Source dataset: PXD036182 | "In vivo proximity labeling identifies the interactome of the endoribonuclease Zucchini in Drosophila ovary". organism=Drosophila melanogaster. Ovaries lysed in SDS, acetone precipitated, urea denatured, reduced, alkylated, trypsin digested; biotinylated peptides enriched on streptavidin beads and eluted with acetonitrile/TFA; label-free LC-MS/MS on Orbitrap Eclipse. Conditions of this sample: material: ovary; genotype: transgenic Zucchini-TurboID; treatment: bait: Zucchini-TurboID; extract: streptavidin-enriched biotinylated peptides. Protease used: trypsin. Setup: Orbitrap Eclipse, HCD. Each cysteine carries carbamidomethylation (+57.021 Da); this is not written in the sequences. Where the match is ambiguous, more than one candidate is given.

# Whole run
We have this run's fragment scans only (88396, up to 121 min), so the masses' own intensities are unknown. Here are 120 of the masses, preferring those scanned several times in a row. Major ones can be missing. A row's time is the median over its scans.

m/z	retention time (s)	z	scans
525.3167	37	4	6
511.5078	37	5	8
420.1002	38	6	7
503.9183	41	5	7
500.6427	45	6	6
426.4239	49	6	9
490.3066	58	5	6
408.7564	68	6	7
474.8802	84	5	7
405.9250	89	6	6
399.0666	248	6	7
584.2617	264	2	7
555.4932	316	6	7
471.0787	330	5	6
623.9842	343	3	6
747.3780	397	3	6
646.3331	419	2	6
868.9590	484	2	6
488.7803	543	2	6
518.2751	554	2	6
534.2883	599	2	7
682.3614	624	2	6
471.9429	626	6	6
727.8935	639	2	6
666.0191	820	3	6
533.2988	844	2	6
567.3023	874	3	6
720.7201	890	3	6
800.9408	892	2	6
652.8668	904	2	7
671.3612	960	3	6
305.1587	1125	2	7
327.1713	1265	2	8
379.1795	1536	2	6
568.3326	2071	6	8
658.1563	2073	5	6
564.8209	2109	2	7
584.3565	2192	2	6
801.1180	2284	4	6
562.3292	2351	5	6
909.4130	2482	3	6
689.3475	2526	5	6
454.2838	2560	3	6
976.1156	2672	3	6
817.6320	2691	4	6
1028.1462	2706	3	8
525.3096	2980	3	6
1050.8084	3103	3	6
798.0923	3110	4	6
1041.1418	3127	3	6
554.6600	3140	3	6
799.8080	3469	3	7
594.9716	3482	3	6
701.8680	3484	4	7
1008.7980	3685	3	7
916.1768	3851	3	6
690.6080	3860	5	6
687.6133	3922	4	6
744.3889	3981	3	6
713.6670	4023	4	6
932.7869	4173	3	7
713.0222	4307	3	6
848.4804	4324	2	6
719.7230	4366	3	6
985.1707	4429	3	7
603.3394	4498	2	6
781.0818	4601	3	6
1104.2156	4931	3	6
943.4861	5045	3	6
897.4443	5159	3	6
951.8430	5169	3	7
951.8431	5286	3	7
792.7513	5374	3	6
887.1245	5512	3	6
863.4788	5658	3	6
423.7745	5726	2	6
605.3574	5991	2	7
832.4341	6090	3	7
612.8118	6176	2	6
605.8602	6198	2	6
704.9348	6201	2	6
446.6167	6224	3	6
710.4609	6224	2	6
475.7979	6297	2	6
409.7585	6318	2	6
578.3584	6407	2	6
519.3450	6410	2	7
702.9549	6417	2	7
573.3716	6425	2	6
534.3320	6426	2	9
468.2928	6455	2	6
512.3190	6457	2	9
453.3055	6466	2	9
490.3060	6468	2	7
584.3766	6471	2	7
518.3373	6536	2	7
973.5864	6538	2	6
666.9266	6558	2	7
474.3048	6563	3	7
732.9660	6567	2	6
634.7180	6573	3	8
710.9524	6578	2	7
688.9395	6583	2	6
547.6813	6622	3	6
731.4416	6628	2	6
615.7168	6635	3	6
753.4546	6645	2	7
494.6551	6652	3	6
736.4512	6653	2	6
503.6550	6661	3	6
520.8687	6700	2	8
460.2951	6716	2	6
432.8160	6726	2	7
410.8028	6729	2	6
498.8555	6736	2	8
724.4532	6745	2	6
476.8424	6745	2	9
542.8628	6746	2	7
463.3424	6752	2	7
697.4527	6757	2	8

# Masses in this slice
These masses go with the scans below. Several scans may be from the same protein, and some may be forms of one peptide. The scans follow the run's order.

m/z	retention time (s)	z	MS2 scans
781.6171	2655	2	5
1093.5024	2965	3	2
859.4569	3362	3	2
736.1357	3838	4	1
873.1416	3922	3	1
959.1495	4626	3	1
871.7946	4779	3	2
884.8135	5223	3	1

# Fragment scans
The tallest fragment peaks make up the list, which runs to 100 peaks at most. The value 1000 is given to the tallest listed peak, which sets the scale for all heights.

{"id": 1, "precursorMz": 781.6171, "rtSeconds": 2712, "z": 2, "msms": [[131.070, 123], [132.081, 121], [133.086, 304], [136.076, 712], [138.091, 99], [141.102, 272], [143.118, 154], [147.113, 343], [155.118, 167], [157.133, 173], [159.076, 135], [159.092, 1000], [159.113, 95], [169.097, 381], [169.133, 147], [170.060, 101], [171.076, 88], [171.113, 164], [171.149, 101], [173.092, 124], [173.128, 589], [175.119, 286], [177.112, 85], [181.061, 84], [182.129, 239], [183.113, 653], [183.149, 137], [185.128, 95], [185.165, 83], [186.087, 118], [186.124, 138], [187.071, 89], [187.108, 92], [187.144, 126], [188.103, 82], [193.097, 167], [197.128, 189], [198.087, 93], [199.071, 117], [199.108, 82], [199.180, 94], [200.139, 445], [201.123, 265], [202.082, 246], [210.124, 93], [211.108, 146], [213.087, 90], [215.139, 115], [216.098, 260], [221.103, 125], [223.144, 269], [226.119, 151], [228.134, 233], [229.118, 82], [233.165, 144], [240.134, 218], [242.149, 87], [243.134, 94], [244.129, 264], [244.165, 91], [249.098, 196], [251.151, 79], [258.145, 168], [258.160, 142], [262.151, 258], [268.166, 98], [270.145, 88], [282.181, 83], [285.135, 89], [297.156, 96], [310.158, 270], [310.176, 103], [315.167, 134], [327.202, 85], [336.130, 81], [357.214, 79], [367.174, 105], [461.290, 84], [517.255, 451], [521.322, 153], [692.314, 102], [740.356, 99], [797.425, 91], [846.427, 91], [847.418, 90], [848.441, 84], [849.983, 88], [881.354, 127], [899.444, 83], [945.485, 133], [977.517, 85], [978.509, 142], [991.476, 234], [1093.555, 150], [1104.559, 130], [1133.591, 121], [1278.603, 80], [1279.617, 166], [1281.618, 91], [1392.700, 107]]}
Best hit: no reliable match

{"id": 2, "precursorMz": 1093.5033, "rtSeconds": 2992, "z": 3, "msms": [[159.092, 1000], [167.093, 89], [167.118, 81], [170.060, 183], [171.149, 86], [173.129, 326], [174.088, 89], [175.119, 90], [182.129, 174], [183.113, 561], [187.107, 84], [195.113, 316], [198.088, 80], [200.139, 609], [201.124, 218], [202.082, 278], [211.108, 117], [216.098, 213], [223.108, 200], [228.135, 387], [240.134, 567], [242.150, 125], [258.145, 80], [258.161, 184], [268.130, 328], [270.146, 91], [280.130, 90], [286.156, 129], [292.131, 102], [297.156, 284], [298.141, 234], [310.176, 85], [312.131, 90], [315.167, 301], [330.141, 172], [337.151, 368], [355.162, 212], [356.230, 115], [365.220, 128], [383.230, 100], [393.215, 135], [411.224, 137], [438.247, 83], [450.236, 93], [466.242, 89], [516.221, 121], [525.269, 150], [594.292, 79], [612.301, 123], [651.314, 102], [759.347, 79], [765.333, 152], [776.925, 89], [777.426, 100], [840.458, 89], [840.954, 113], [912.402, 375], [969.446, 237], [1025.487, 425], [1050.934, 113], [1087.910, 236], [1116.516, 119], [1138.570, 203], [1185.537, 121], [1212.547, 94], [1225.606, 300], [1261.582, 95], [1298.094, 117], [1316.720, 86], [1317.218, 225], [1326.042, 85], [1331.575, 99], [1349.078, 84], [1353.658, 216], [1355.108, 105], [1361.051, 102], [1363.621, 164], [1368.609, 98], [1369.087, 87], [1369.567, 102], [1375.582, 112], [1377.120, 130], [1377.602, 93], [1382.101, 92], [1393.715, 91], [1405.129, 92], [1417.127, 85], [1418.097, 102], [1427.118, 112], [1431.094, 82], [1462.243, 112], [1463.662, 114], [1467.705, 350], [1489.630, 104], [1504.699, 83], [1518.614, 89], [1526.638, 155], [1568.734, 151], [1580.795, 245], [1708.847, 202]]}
Best hit: none found

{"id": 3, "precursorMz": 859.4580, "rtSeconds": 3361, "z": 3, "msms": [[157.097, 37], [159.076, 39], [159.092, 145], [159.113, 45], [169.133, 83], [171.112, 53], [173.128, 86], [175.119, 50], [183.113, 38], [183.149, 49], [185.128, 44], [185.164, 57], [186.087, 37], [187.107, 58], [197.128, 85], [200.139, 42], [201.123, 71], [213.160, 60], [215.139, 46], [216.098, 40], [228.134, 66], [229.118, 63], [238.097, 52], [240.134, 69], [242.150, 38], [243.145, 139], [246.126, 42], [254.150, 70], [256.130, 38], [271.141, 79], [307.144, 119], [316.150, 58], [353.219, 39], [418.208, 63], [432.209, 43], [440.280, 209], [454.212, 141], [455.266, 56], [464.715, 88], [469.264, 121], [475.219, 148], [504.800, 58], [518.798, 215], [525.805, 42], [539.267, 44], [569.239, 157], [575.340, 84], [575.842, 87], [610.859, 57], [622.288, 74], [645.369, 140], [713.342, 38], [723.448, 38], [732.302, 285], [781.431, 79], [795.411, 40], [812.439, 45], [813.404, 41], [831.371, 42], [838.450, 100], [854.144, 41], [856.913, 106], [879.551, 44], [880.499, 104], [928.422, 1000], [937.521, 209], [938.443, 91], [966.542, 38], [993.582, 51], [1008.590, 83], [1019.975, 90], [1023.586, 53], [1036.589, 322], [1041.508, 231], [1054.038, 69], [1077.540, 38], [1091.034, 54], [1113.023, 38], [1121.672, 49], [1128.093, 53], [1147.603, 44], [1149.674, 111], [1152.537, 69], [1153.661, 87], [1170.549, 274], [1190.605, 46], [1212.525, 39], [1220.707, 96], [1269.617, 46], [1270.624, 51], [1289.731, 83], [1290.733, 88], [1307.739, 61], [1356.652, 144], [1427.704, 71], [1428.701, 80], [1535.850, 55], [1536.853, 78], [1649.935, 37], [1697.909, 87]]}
Best hit: GVGPTAQRAVVIASVELPVYDFCK, probability 99%
Labelled peaks: 307.14 = y(2), 454.21 = y(3), 569.24 = y(4), 732.30 = y(5), 831.37 = y(6), 928.42 = y(7), 464.72 = y(7)++, 1041.51 = y(8), 1170.55 = y(9), 1269.62 = y(10), 1356.65 = y(11), 157.10 = b(2), 838.45 = b(9), 937.52 = b(10), 469.26 = b(10)++, 1036.59 = b(11), 518.80 = b(11)++, 1149.67 = b(12), 575.34 = b(12)++, 1220.71 = b(13), 610.86 = b(13)++, 1307.74 = b(14), 1535.85 = b(16), 1152.54 = y(9)-H2O, 1289.73 = b(14)-H2O, 645.37 = b(14)-H2O++, 1008.59 = a(11), 1121.67 = a(12), 159.08 = AS internal, 159.11 = SV-CO internal, 169.13 = PV-CO internal, 171.11 = AV internal, 185.13 = IA internal, 185.16 = VI-CO internal, 187.11 = SV internal, 197.13 = PV internal, 201.12 = VE-CO internal, 213.16 = VI internal, 229.12 = VE internal, 254.15 = VGP internal, 256.13 = GPT internal, 316.15 = SVE internal, 475.22 = PVYD internal, 622.29 = PVYDF internal, 575.84 = b(12)++ isotope, 1270.62 = y(10) isotope, 1290.73 = b(14)-H2O isotope, 1536.85 = b(16) isotope

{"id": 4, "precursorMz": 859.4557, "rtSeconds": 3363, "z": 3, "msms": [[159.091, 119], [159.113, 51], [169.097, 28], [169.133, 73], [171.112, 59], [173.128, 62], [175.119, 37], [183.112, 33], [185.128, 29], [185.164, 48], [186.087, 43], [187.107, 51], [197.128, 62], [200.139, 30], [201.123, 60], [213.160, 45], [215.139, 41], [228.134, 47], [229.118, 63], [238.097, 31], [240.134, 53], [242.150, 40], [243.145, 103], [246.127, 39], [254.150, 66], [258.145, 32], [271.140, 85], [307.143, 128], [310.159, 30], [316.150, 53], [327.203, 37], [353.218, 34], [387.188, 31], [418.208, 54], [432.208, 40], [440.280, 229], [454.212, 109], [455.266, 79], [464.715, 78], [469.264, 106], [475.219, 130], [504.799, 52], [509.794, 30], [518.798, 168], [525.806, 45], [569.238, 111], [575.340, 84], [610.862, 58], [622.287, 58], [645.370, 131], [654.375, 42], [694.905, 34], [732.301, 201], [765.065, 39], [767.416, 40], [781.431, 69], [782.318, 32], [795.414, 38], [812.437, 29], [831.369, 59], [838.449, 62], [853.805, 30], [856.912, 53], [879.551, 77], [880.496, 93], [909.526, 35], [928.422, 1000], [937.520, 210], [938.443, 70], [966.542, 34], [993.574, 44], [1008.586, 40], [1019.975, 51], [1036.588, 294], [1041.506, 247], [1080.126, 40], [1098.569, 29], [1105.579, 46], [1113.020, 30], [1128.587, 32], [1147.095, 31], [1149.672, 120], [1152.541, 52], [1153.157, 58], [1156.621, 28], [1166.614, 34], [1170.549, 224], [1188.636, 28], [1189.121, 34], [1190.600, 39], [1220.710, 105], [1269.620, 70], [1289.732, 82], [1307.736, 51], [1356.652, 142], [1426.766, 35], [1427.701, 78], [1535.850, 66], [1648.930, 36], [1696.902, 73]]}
The same precursor as scan 3 and at about the same time. The peaks in common include scan 3's y(5), y(6), y(7), y(7)++, y(8), y(9), y(10) and y(11).
Best hit: GVGPTAQRAVVIASVELPVYDFCK, probability 99%
Labelled peaks: 307.14 = y(2), 454.21 = y(3), 569.24 = y(4), 732.30 = y(5), 831.37 = y(6), 928.42 = y(7), 464.72 = y(7)++, 1041.51 = y(8), 1170.55 = y(9), 1269.62 = y(10), 1356.65 = y(11), 767.42 = b(8), 838.45 = b(9), 937.52 = b(10), 469.26 = b(10)++, 1036.59 = b(11), 518.80 = b(11)++, 1149.67 = b(12), 575.34 = b(12)++, 1220.71 = b(13), 610.86 = b(13)++, 1307.74 = b(14), 654.38 = b(14)++, 1535.85 = b(16), 1648.93 = b(17), 1152.54 = y(9)-H2O, 509.79 = b(11)-H2O++, 1289.73 = b(14)-H2O, 645.37 = b(14)-H2O++, 694.91 = b(15)-H2O++, 909.53 = a(10), 159.11 = SV-CO internal, 169.10 = SV-H2O internal, 169.13 = PV-CO internal, 171.11 = AV internal, 185.13 = IA internal, 185.16 = VI-CO internal, 187.11 = SV internal, 197.13 = PV internal, 201.12 = VE-CO internal, 213.16 = VI internal, 229.12 = VE internal, 240.13 = ASV-H2O internal, 254.15 = VGP internal, 258.15 = ASV internal, 316.15 = SVE internal, 387.19 = ASVE internal, 475.22 = PVYD internal, 622.29 = PVYDF internal, 782.32 = PVYDFC internal

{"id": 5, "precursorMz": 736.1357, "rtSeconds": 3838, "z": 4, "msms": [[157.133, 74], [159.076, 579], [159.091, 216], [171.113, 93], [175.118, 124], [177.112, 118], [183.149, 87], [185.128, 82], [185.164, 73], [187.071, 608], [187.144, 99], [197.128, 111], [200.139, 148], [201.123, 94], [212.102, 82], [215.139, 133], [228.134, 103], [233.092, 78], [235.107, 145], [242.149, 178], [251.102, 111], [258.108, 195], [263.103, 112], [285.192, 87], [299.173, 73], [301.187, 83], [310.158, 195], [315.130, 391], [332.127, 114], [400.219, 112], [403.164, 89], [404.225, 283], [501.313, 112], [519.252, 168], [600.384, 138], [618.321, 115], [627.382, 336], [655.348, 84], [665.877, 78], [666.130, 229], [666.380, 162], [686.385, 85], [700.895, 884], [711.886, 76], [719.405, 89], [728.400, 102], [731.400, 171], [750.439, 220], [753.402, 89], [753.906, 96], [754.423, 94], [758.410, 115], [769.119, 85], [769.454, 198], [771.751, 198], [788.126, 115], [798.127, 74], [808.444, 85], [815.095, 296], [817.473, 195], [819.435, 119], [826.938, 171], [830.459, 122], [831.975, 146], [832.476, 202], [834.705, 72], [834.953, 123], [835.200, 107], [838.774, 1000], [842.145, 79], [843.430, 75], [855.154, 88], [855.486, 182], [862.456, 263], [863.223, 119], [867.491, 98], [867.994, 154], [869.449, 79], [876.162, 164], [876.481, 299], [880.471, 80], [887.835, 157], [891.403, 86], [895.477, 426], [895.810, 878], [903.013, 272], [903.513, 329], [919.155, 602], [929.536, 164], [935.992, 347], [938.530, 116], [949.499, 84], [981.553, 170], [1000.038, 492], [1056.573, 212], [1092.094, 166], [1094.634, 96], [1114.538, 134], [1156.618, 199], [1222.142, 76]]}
Best hit: DAAGIAMEAIKFAHDTRVDVVLVDTAGR, probability 99%
Labelled peaks: 175.12 = y(1), 404.23 = y(4), 519.25 = y(5), 618.32 = y(6), 731.40 = y(7), 929.54 = y(9), 700.90 = y(13)++, 758.41 = y(14)++, 826.94 = y(15)++, 862.46 = y(16)++, 935.99 = y(17)++, 1000.04 = y(18)++, 1056.57 = y(19)++, 1092.09 = y(20)++, 728.40 = y(20)+++, 1156.62 = y(21)++, 1222.14 = y(22)++, 815.10 = y(22)+++, 838.77 = y(23)+++, 895.48 = y(25)+++, 919.16 = y(26)+++, 187.07 = b(2), 258.11 = b(3), 315.13 = b(4), 159.08 = a(2), 157.13 = IA-CO internal, 171.11 = GI internal, 185.13 = IA internal, 242.15 = AGI internal, 332.13 = AME internal, 403.16 = AMEA internal, 895.81 = y(25)+++ isotope

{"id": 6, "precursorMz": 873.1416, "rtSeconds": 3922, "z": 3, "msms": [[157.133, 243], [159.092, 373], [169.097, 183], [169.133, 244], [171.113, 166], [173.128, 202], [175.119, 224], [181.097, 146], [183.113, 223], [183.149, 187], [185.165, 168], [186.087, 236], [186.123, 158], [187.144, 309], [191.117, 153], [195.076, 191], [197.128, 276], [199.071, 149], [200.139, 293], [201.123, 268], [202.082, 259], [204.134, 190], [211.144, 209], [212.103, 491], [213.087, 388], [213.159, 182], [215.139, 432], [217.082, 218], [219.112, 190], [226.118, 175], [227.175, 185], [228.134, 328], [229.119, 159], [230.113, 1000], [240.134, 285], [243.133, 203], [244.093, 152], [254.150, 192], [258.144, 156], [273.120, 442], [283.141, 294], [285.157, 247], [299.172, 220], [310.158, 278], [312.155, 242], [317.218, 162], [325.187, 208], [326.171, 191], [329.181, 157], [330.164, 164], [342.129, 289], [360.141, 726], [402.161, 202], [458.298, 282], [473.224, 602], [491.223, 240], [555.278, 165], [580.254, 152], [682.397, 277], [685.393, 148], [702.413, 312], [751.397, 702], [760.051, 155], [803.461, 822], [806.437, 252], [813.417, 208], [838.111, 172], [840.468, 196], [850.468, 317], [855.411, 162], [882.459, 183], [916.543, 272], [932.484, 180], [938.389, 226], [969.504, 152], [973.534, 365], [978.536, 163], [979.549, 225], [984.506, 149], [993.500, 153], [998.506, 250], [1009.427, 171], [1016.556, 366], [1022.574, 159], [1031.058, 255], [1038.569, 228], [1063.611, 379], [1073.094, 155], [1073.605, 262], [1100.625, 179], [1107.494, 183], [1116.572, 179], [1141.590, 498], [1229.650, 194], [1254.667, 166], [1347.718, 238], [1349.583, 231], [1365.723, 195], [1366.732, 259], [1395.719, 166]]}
Best hit: [Acetyl]-TSEIISFYKDKTVFITGGTGLLGK, probability 90%
Labelled peaks: 204.13 = y(2), 317.22 = y(3), 702.41 = y(8), 803.46 = y(9), 916.54 = y(10), 1063.61 = y(11), 1016.56 = y(19)++, 1073.09 = y(20)++, 360.14 = b(3), 473.22 = b(4), 186.12 = y(2)-H2O, 685.39 = y(8)-NH3, 213.09 = b(2)-H2O, 342.13 = b(3)-H2O

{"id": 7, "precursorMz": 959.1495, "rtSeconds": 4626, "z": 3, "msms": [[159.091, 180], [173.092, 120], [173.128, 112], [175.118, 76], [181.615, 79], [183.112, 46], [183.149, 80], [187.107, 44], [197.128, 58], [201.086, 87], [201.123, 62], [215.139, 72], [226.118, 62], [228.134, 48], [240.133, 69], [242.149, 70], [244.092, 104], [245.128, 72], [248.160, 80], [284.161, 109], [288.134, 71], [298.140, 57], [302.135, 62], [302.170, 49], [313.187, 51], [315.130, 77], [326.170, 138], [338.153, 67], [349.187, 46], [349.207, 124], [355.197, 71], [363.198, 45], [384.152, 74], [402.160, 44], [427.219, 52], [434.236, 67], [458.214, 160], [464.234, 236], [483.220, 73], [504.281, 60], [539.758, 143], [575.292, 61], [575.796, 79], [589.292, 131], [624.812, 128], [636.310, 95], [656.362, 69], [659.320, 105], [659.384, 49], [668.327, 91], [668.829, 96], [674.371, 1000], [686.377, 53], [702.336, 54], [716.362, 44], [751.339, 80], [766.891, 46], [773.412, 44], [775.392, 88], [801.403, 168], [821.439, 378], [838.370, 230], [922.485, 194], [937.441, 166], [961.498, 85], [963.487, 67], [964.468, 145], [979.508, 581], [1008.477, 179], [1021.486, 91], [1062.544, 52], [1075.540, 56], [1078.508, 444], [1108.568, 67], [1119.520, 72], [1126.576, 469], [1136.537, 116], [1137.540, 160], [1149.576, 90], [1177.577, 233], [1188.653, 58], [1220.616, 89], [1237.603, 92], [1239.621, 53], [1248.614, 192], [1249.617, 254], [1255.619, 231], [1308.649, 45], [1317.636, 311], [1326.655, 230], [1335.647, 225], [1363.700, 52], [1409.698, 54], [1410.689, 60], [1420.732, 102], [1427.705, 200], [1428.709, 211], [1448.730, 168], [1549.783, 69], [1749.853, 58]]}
Best hit: DWRPFVYGGVASITAEFGTFPIDTTK, probability 99%
Labelled peaks: 248.16 = y(2), 349.21 = y(3), 464.23 = y(4), 674.37 = y(6), 821.44 = y(7), 922.49 = y(8), 979.51 = y(9), 1126.58 = y(10), 1255.62 = y(11), 1326.66 = y(12), 1427.71 = y(13), 458.21 = b(3), 702.34 = b(5), 801.40 = b(6), 964.47 = b(7), 1021.49 = b(8), 1078.51 = b(9), 539.76 = b(9)++, 1177.58 = b(10), 589.29 = b(10)++, 1248.61 = b(11), 624.81 = b(11)++, 1335.65 = b(12), 668.33 = b(12)++, 1448.73 = b(13), 1549.78 = b(14), 775.39 = b(14)++, 1749.85 = b(16), 656.36 = y(6)-H2O, 961.50 = y(9)-H2O, 1108.57 = y(10)-H2O, 1237.60 = y(11)-H2O, 1308.65 = y(12)-H2O, 1409.70 = y(13)-H2O, 1317.64 = b(12)-H2O, 659.32 = b(12)-H2O++, 716.36 = b(13)-NH3++, 773.41 = a(6), 1149.58 = a(10), 1220.62 = a(11), 1420.73 = a(13), 173.09 = TA internal, 173.13 = SI-CO internal, 183.11 = SI-H2O internal, 197.13 = IT-H2O internal, 201.09 = AE internal, 201.12 = SI internal, 215.14 = IT internal, 228.13 = GVA internal, 245.13 = PF internal, 284.16 = SIT-H2O internal, 302.14 = TAE internal, 302.17 = SIT internal, 326.17 = PID internal, 427.22 = PIDT internal, 159.09 = W immonium, 668.83 = b(12)++ isotope, 1249.62 = b(11) isotope, 1410.69 = y(13)-H2O isotope, 1428.71 = y(13) isotope

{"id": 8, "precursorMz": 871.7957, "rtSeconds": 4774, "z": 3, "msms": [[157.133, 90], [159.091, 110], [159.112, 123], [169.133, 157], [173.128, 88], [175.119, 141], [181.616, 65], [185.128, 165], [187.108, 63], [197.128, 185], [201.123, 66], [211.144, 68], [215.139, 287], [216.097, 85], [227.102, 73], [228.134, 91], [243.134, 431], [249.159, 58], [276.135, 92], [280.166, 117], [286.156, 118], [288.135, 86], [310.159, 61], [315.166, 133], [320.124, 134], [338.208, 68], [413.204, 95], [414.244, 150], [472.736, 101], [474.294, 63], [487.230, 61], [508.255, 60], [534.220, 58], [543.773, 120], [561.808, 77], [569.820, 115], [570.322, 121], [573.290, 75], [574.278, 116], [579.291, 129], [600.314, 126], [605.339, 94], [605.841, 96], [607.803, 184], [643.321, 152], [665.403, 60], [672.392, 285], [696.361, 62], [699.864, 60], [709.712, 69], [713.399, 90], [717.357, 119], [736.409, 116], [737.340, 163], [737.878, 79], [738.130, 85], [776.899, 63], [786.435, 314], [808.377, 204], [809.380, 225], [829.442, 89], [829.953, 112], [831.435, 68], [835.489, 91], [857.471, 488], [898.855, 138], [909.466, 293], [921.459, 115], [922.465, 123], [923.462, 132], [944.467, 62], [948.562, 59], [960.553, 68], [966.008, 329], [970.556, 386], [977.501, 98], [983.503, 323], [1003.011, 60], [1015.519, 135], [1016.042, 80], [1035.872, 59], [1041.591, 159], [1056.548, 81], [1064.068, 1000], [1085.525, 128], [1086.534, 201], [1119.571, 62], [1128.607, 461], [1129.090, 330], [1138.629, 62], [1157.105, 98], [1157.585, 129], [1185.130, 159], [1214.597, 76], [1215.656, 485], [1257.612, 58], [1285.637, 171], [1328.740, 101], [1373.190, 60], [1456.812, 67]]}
Best hit: VWSNILCAAAAGAISSAIANPTDVLK, probability 99%
Labelled peaks: 474.29 = y(4), 672.39 = y(6), 786.44 = y(7), 857.47 = y(8), 970.56 = y(9), 1041.59 = y(10), 1215.66 = y(12), 1328.74 = y(13), 1456.81 = y(15), 1064.07 = y(22)++, 286.16 = b(2), 487.23 = b(4), 600.31 = b(5), 713.40 = b(6), 944.47 = b(8), 1086.53 = b(10), 1157.59 = b(11), 1214.60 = b(12), 1285.64 = b(13), 315.17 = SNI internal, 413.20 = PTDV internal, 159.09 = W immonium

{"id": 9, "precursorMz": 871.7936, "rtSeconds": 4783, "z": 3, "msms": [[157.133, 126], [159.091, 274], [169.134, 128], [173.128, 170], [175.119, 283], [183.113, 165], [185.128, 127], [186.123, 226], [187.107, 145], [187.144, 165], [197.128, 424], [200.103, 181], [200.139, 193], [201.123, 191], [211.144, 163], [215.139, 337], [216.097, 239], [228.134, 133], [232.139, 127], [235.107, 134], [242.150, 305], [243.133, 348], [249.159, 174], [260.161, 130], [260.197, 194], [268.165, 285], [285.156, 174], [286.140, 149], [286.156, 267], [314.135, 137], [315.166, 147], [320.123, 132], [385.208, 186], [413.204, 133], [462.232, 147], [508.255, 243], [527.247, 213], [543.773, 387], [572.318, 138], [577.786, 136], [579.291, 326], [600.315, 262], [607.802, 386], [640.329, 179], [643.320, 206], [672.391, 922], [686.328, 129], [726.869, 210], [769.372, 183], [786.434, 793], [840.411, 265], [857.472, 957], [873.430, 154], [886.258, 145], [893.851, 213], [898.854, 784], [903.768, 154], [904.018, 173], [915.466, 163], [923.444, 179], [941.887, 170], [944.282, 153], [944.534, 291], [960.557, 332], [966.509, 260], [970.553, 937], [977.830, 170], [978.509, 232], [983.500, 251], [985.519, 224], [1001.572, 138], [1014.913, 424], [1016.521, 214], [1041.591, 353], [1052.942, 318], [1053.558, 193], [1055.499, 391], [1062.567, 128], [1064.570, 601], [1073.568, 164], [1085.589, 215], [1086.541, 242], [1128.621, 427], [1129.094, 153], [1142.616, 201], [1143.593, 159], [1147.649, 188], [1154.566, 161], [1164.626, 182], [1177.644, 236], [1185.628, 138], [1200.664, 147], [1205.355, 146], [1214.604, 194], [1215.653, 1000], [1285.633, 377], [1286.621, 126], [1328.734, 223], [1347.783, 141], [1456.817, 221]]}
Same precursor as scan 8 and at about the same time. Shared peaks include that scan's y(6), y(7), y(8), y(9), y(10), y(12), y(13) and y(15).
Best hit: VWSNILCAAAAGAISSAIANPTDVLK, probability 99%
Labelled peaks: 260.20 = y(2), 672.39 = y(6), 786.43 = y(7), 857.47 = y(8), 970.55 = y(9), 1041.59 = y(10), 1128.62 = y(11), 1215.65 = y(12), 1328.73 = y(13), 1456.82 = y(15), 1164.63 = y(24)++, 286.16 = b(2), 600.32 = b(5), 873.43 = b(7), 1086.54 = b(10), 1214.60 = b(12), 1285.63 = b(13), 385.21 = y(7)-NH3++, 572.32 = a(5), 200.10 = AAG internal, 242.15 = GAI internal, 285.16 = AAAA internal, 314.14 = PTD internal, 315.17 = SNI internal, 413.20 = PTDV internal, 159.09 = W immonium

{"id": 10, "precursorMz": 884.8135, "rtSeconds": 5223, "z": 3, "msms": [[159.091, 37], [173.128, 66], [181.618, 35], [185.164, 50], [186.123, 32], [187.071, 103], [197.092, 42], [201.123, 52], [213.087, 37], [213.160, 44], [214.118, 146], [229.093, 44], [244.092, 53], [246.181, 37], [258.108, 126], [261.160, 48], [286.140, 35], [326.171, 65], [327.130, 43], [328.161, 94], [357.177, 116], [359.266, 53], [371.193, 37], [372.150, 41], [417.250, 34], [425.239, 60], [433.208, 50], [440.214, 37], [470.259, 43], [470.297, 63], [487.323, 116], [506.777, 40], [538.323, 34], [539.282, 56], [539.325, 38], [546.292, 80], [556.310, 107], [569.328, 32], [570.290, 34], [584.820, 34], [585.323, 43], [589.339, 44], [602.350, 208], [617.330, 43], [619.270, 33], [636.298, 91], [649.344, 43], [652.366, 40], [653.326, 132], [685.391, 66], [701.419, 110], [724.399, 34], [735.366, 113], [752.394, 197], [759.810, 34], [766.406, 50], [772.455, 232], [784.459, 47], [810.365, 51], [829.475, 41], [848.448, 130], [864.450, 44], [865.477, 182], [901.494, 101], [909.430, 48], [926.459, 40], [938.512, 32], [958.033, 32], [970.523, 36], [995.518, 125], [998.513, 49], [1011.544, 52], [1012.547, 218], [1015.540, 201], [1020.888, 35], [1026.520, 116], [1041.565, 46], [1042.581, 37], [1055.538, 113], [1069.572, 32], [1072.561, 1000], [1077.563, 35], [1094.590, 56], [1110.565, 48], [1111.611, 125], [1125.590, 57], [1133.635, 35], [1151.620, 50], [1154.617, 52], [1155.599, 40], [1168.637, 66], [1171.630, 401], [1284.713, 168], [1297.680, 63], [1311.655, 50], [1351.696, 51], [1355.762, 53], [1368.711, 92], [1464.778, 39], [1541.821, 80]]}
Best hit: VNNPDLVLFVGEALVGNEAVDQLVK, probability 98%
Labelled peaks: 246.18 = y(2), 359.27 = y(3), 487.32 = y(4), 602.35 = y(5), 701.42 = y(6), 772.46 = y(7), 901.49 = y(8), 1015.54 = y(9), 1072.56 = y(10), 1171.63 = y(11), 1284.71 = y(12), 1355.76 = y(13), 1541.82 = y(15), 214.12 = b(2), 328.16 = b(3), 653.33 = b(6), 752.39 = b(7), 865.48 = b(8), 1012.55 = b(9), 1111.61 = b(10), 1168.64 = b(11), 1297.68 = b(12), 1368.71 = b(13), 470.30 = y(4)-NH3, 585.32 = y(5)-NH3, 998.51 = y(9)-NH3, 1055.54 = y(10)-NH3, 197.09 = b(2)-NH3, 636.30 = b(6)-NH3, 735.37 = b(7)-NH3, 848.45 = b(8)-NH3, 995.52 = b(9)-NH3, 1094.59 = b(10)-NH3, 1351.70 = b(13)-NH3, 1464.78 = b(14)-NH3, 186.12 = a(2), 724.40 = a(7), 185.16 = LV-CO internal, 187.07 = GE internal, 213.09 = PD internal, 213.16 = LV internal, 229.09 = NN internal, 244.09 = NE internal, 258.11 = GEA internal, 261.16 = LF internal, 286.14 = VGE internal, 326.17 = PDL internal, 327.13 = NPD internal, 357.18 = DQL internal, 371.19 = GEAL internal, 372.15 = GNEA internal, 417.25 = LFVG internal, 425.24 = PDLV internal, 433.21 = FVGE internal, 440.21 = NPDL internal, 538.32 = PDLVL internal, 685.39 = PDLVLF internal

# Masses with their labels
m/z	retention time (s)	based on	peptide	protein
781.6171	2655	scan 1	unknown	-
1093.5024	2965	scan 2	unknown	-
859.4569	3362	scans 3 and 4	GVGPTAQRAVVIASVELPVYDFCK	Bmcp
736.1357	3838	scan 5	DAAGIAMEAIKFAHDTRVDVVLVDTAGR	SrpRalpha
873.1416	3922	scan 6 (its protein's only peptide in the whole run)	[Acetyl]-TSEIISFYKDKTVFITGGTGLLGK	Fatty acyl-CoA reductase (Q9VG86) (rests on one peptide)
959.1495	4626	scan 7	DWRPFVYGGVASITAEFGTFPIDTTK	Bmcp
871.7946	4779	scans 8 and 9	VWSNILCAAAAGAISSAIANPTDVLK	Bmcp
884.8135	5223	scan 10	VNNPDLVLFVGEALVGNEAVDQLVK	SrpRalpha

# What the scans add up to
- Scans 3, 4, 7, 8 and 9: 3 peptides of Mitochondrial uncoupling protein Bmcp (Bmcp, Q7K566). These scans cover residues 6-31, 113-138 and 171-194 of its 303 residues.
- Scans 5 and 10: 2 peptides of Signal recognition particle receptor subunit alpha homolog (SrpRalpha, Q9U5L1). These scans cover residues 474-501 and 518-542 of its 614 residues.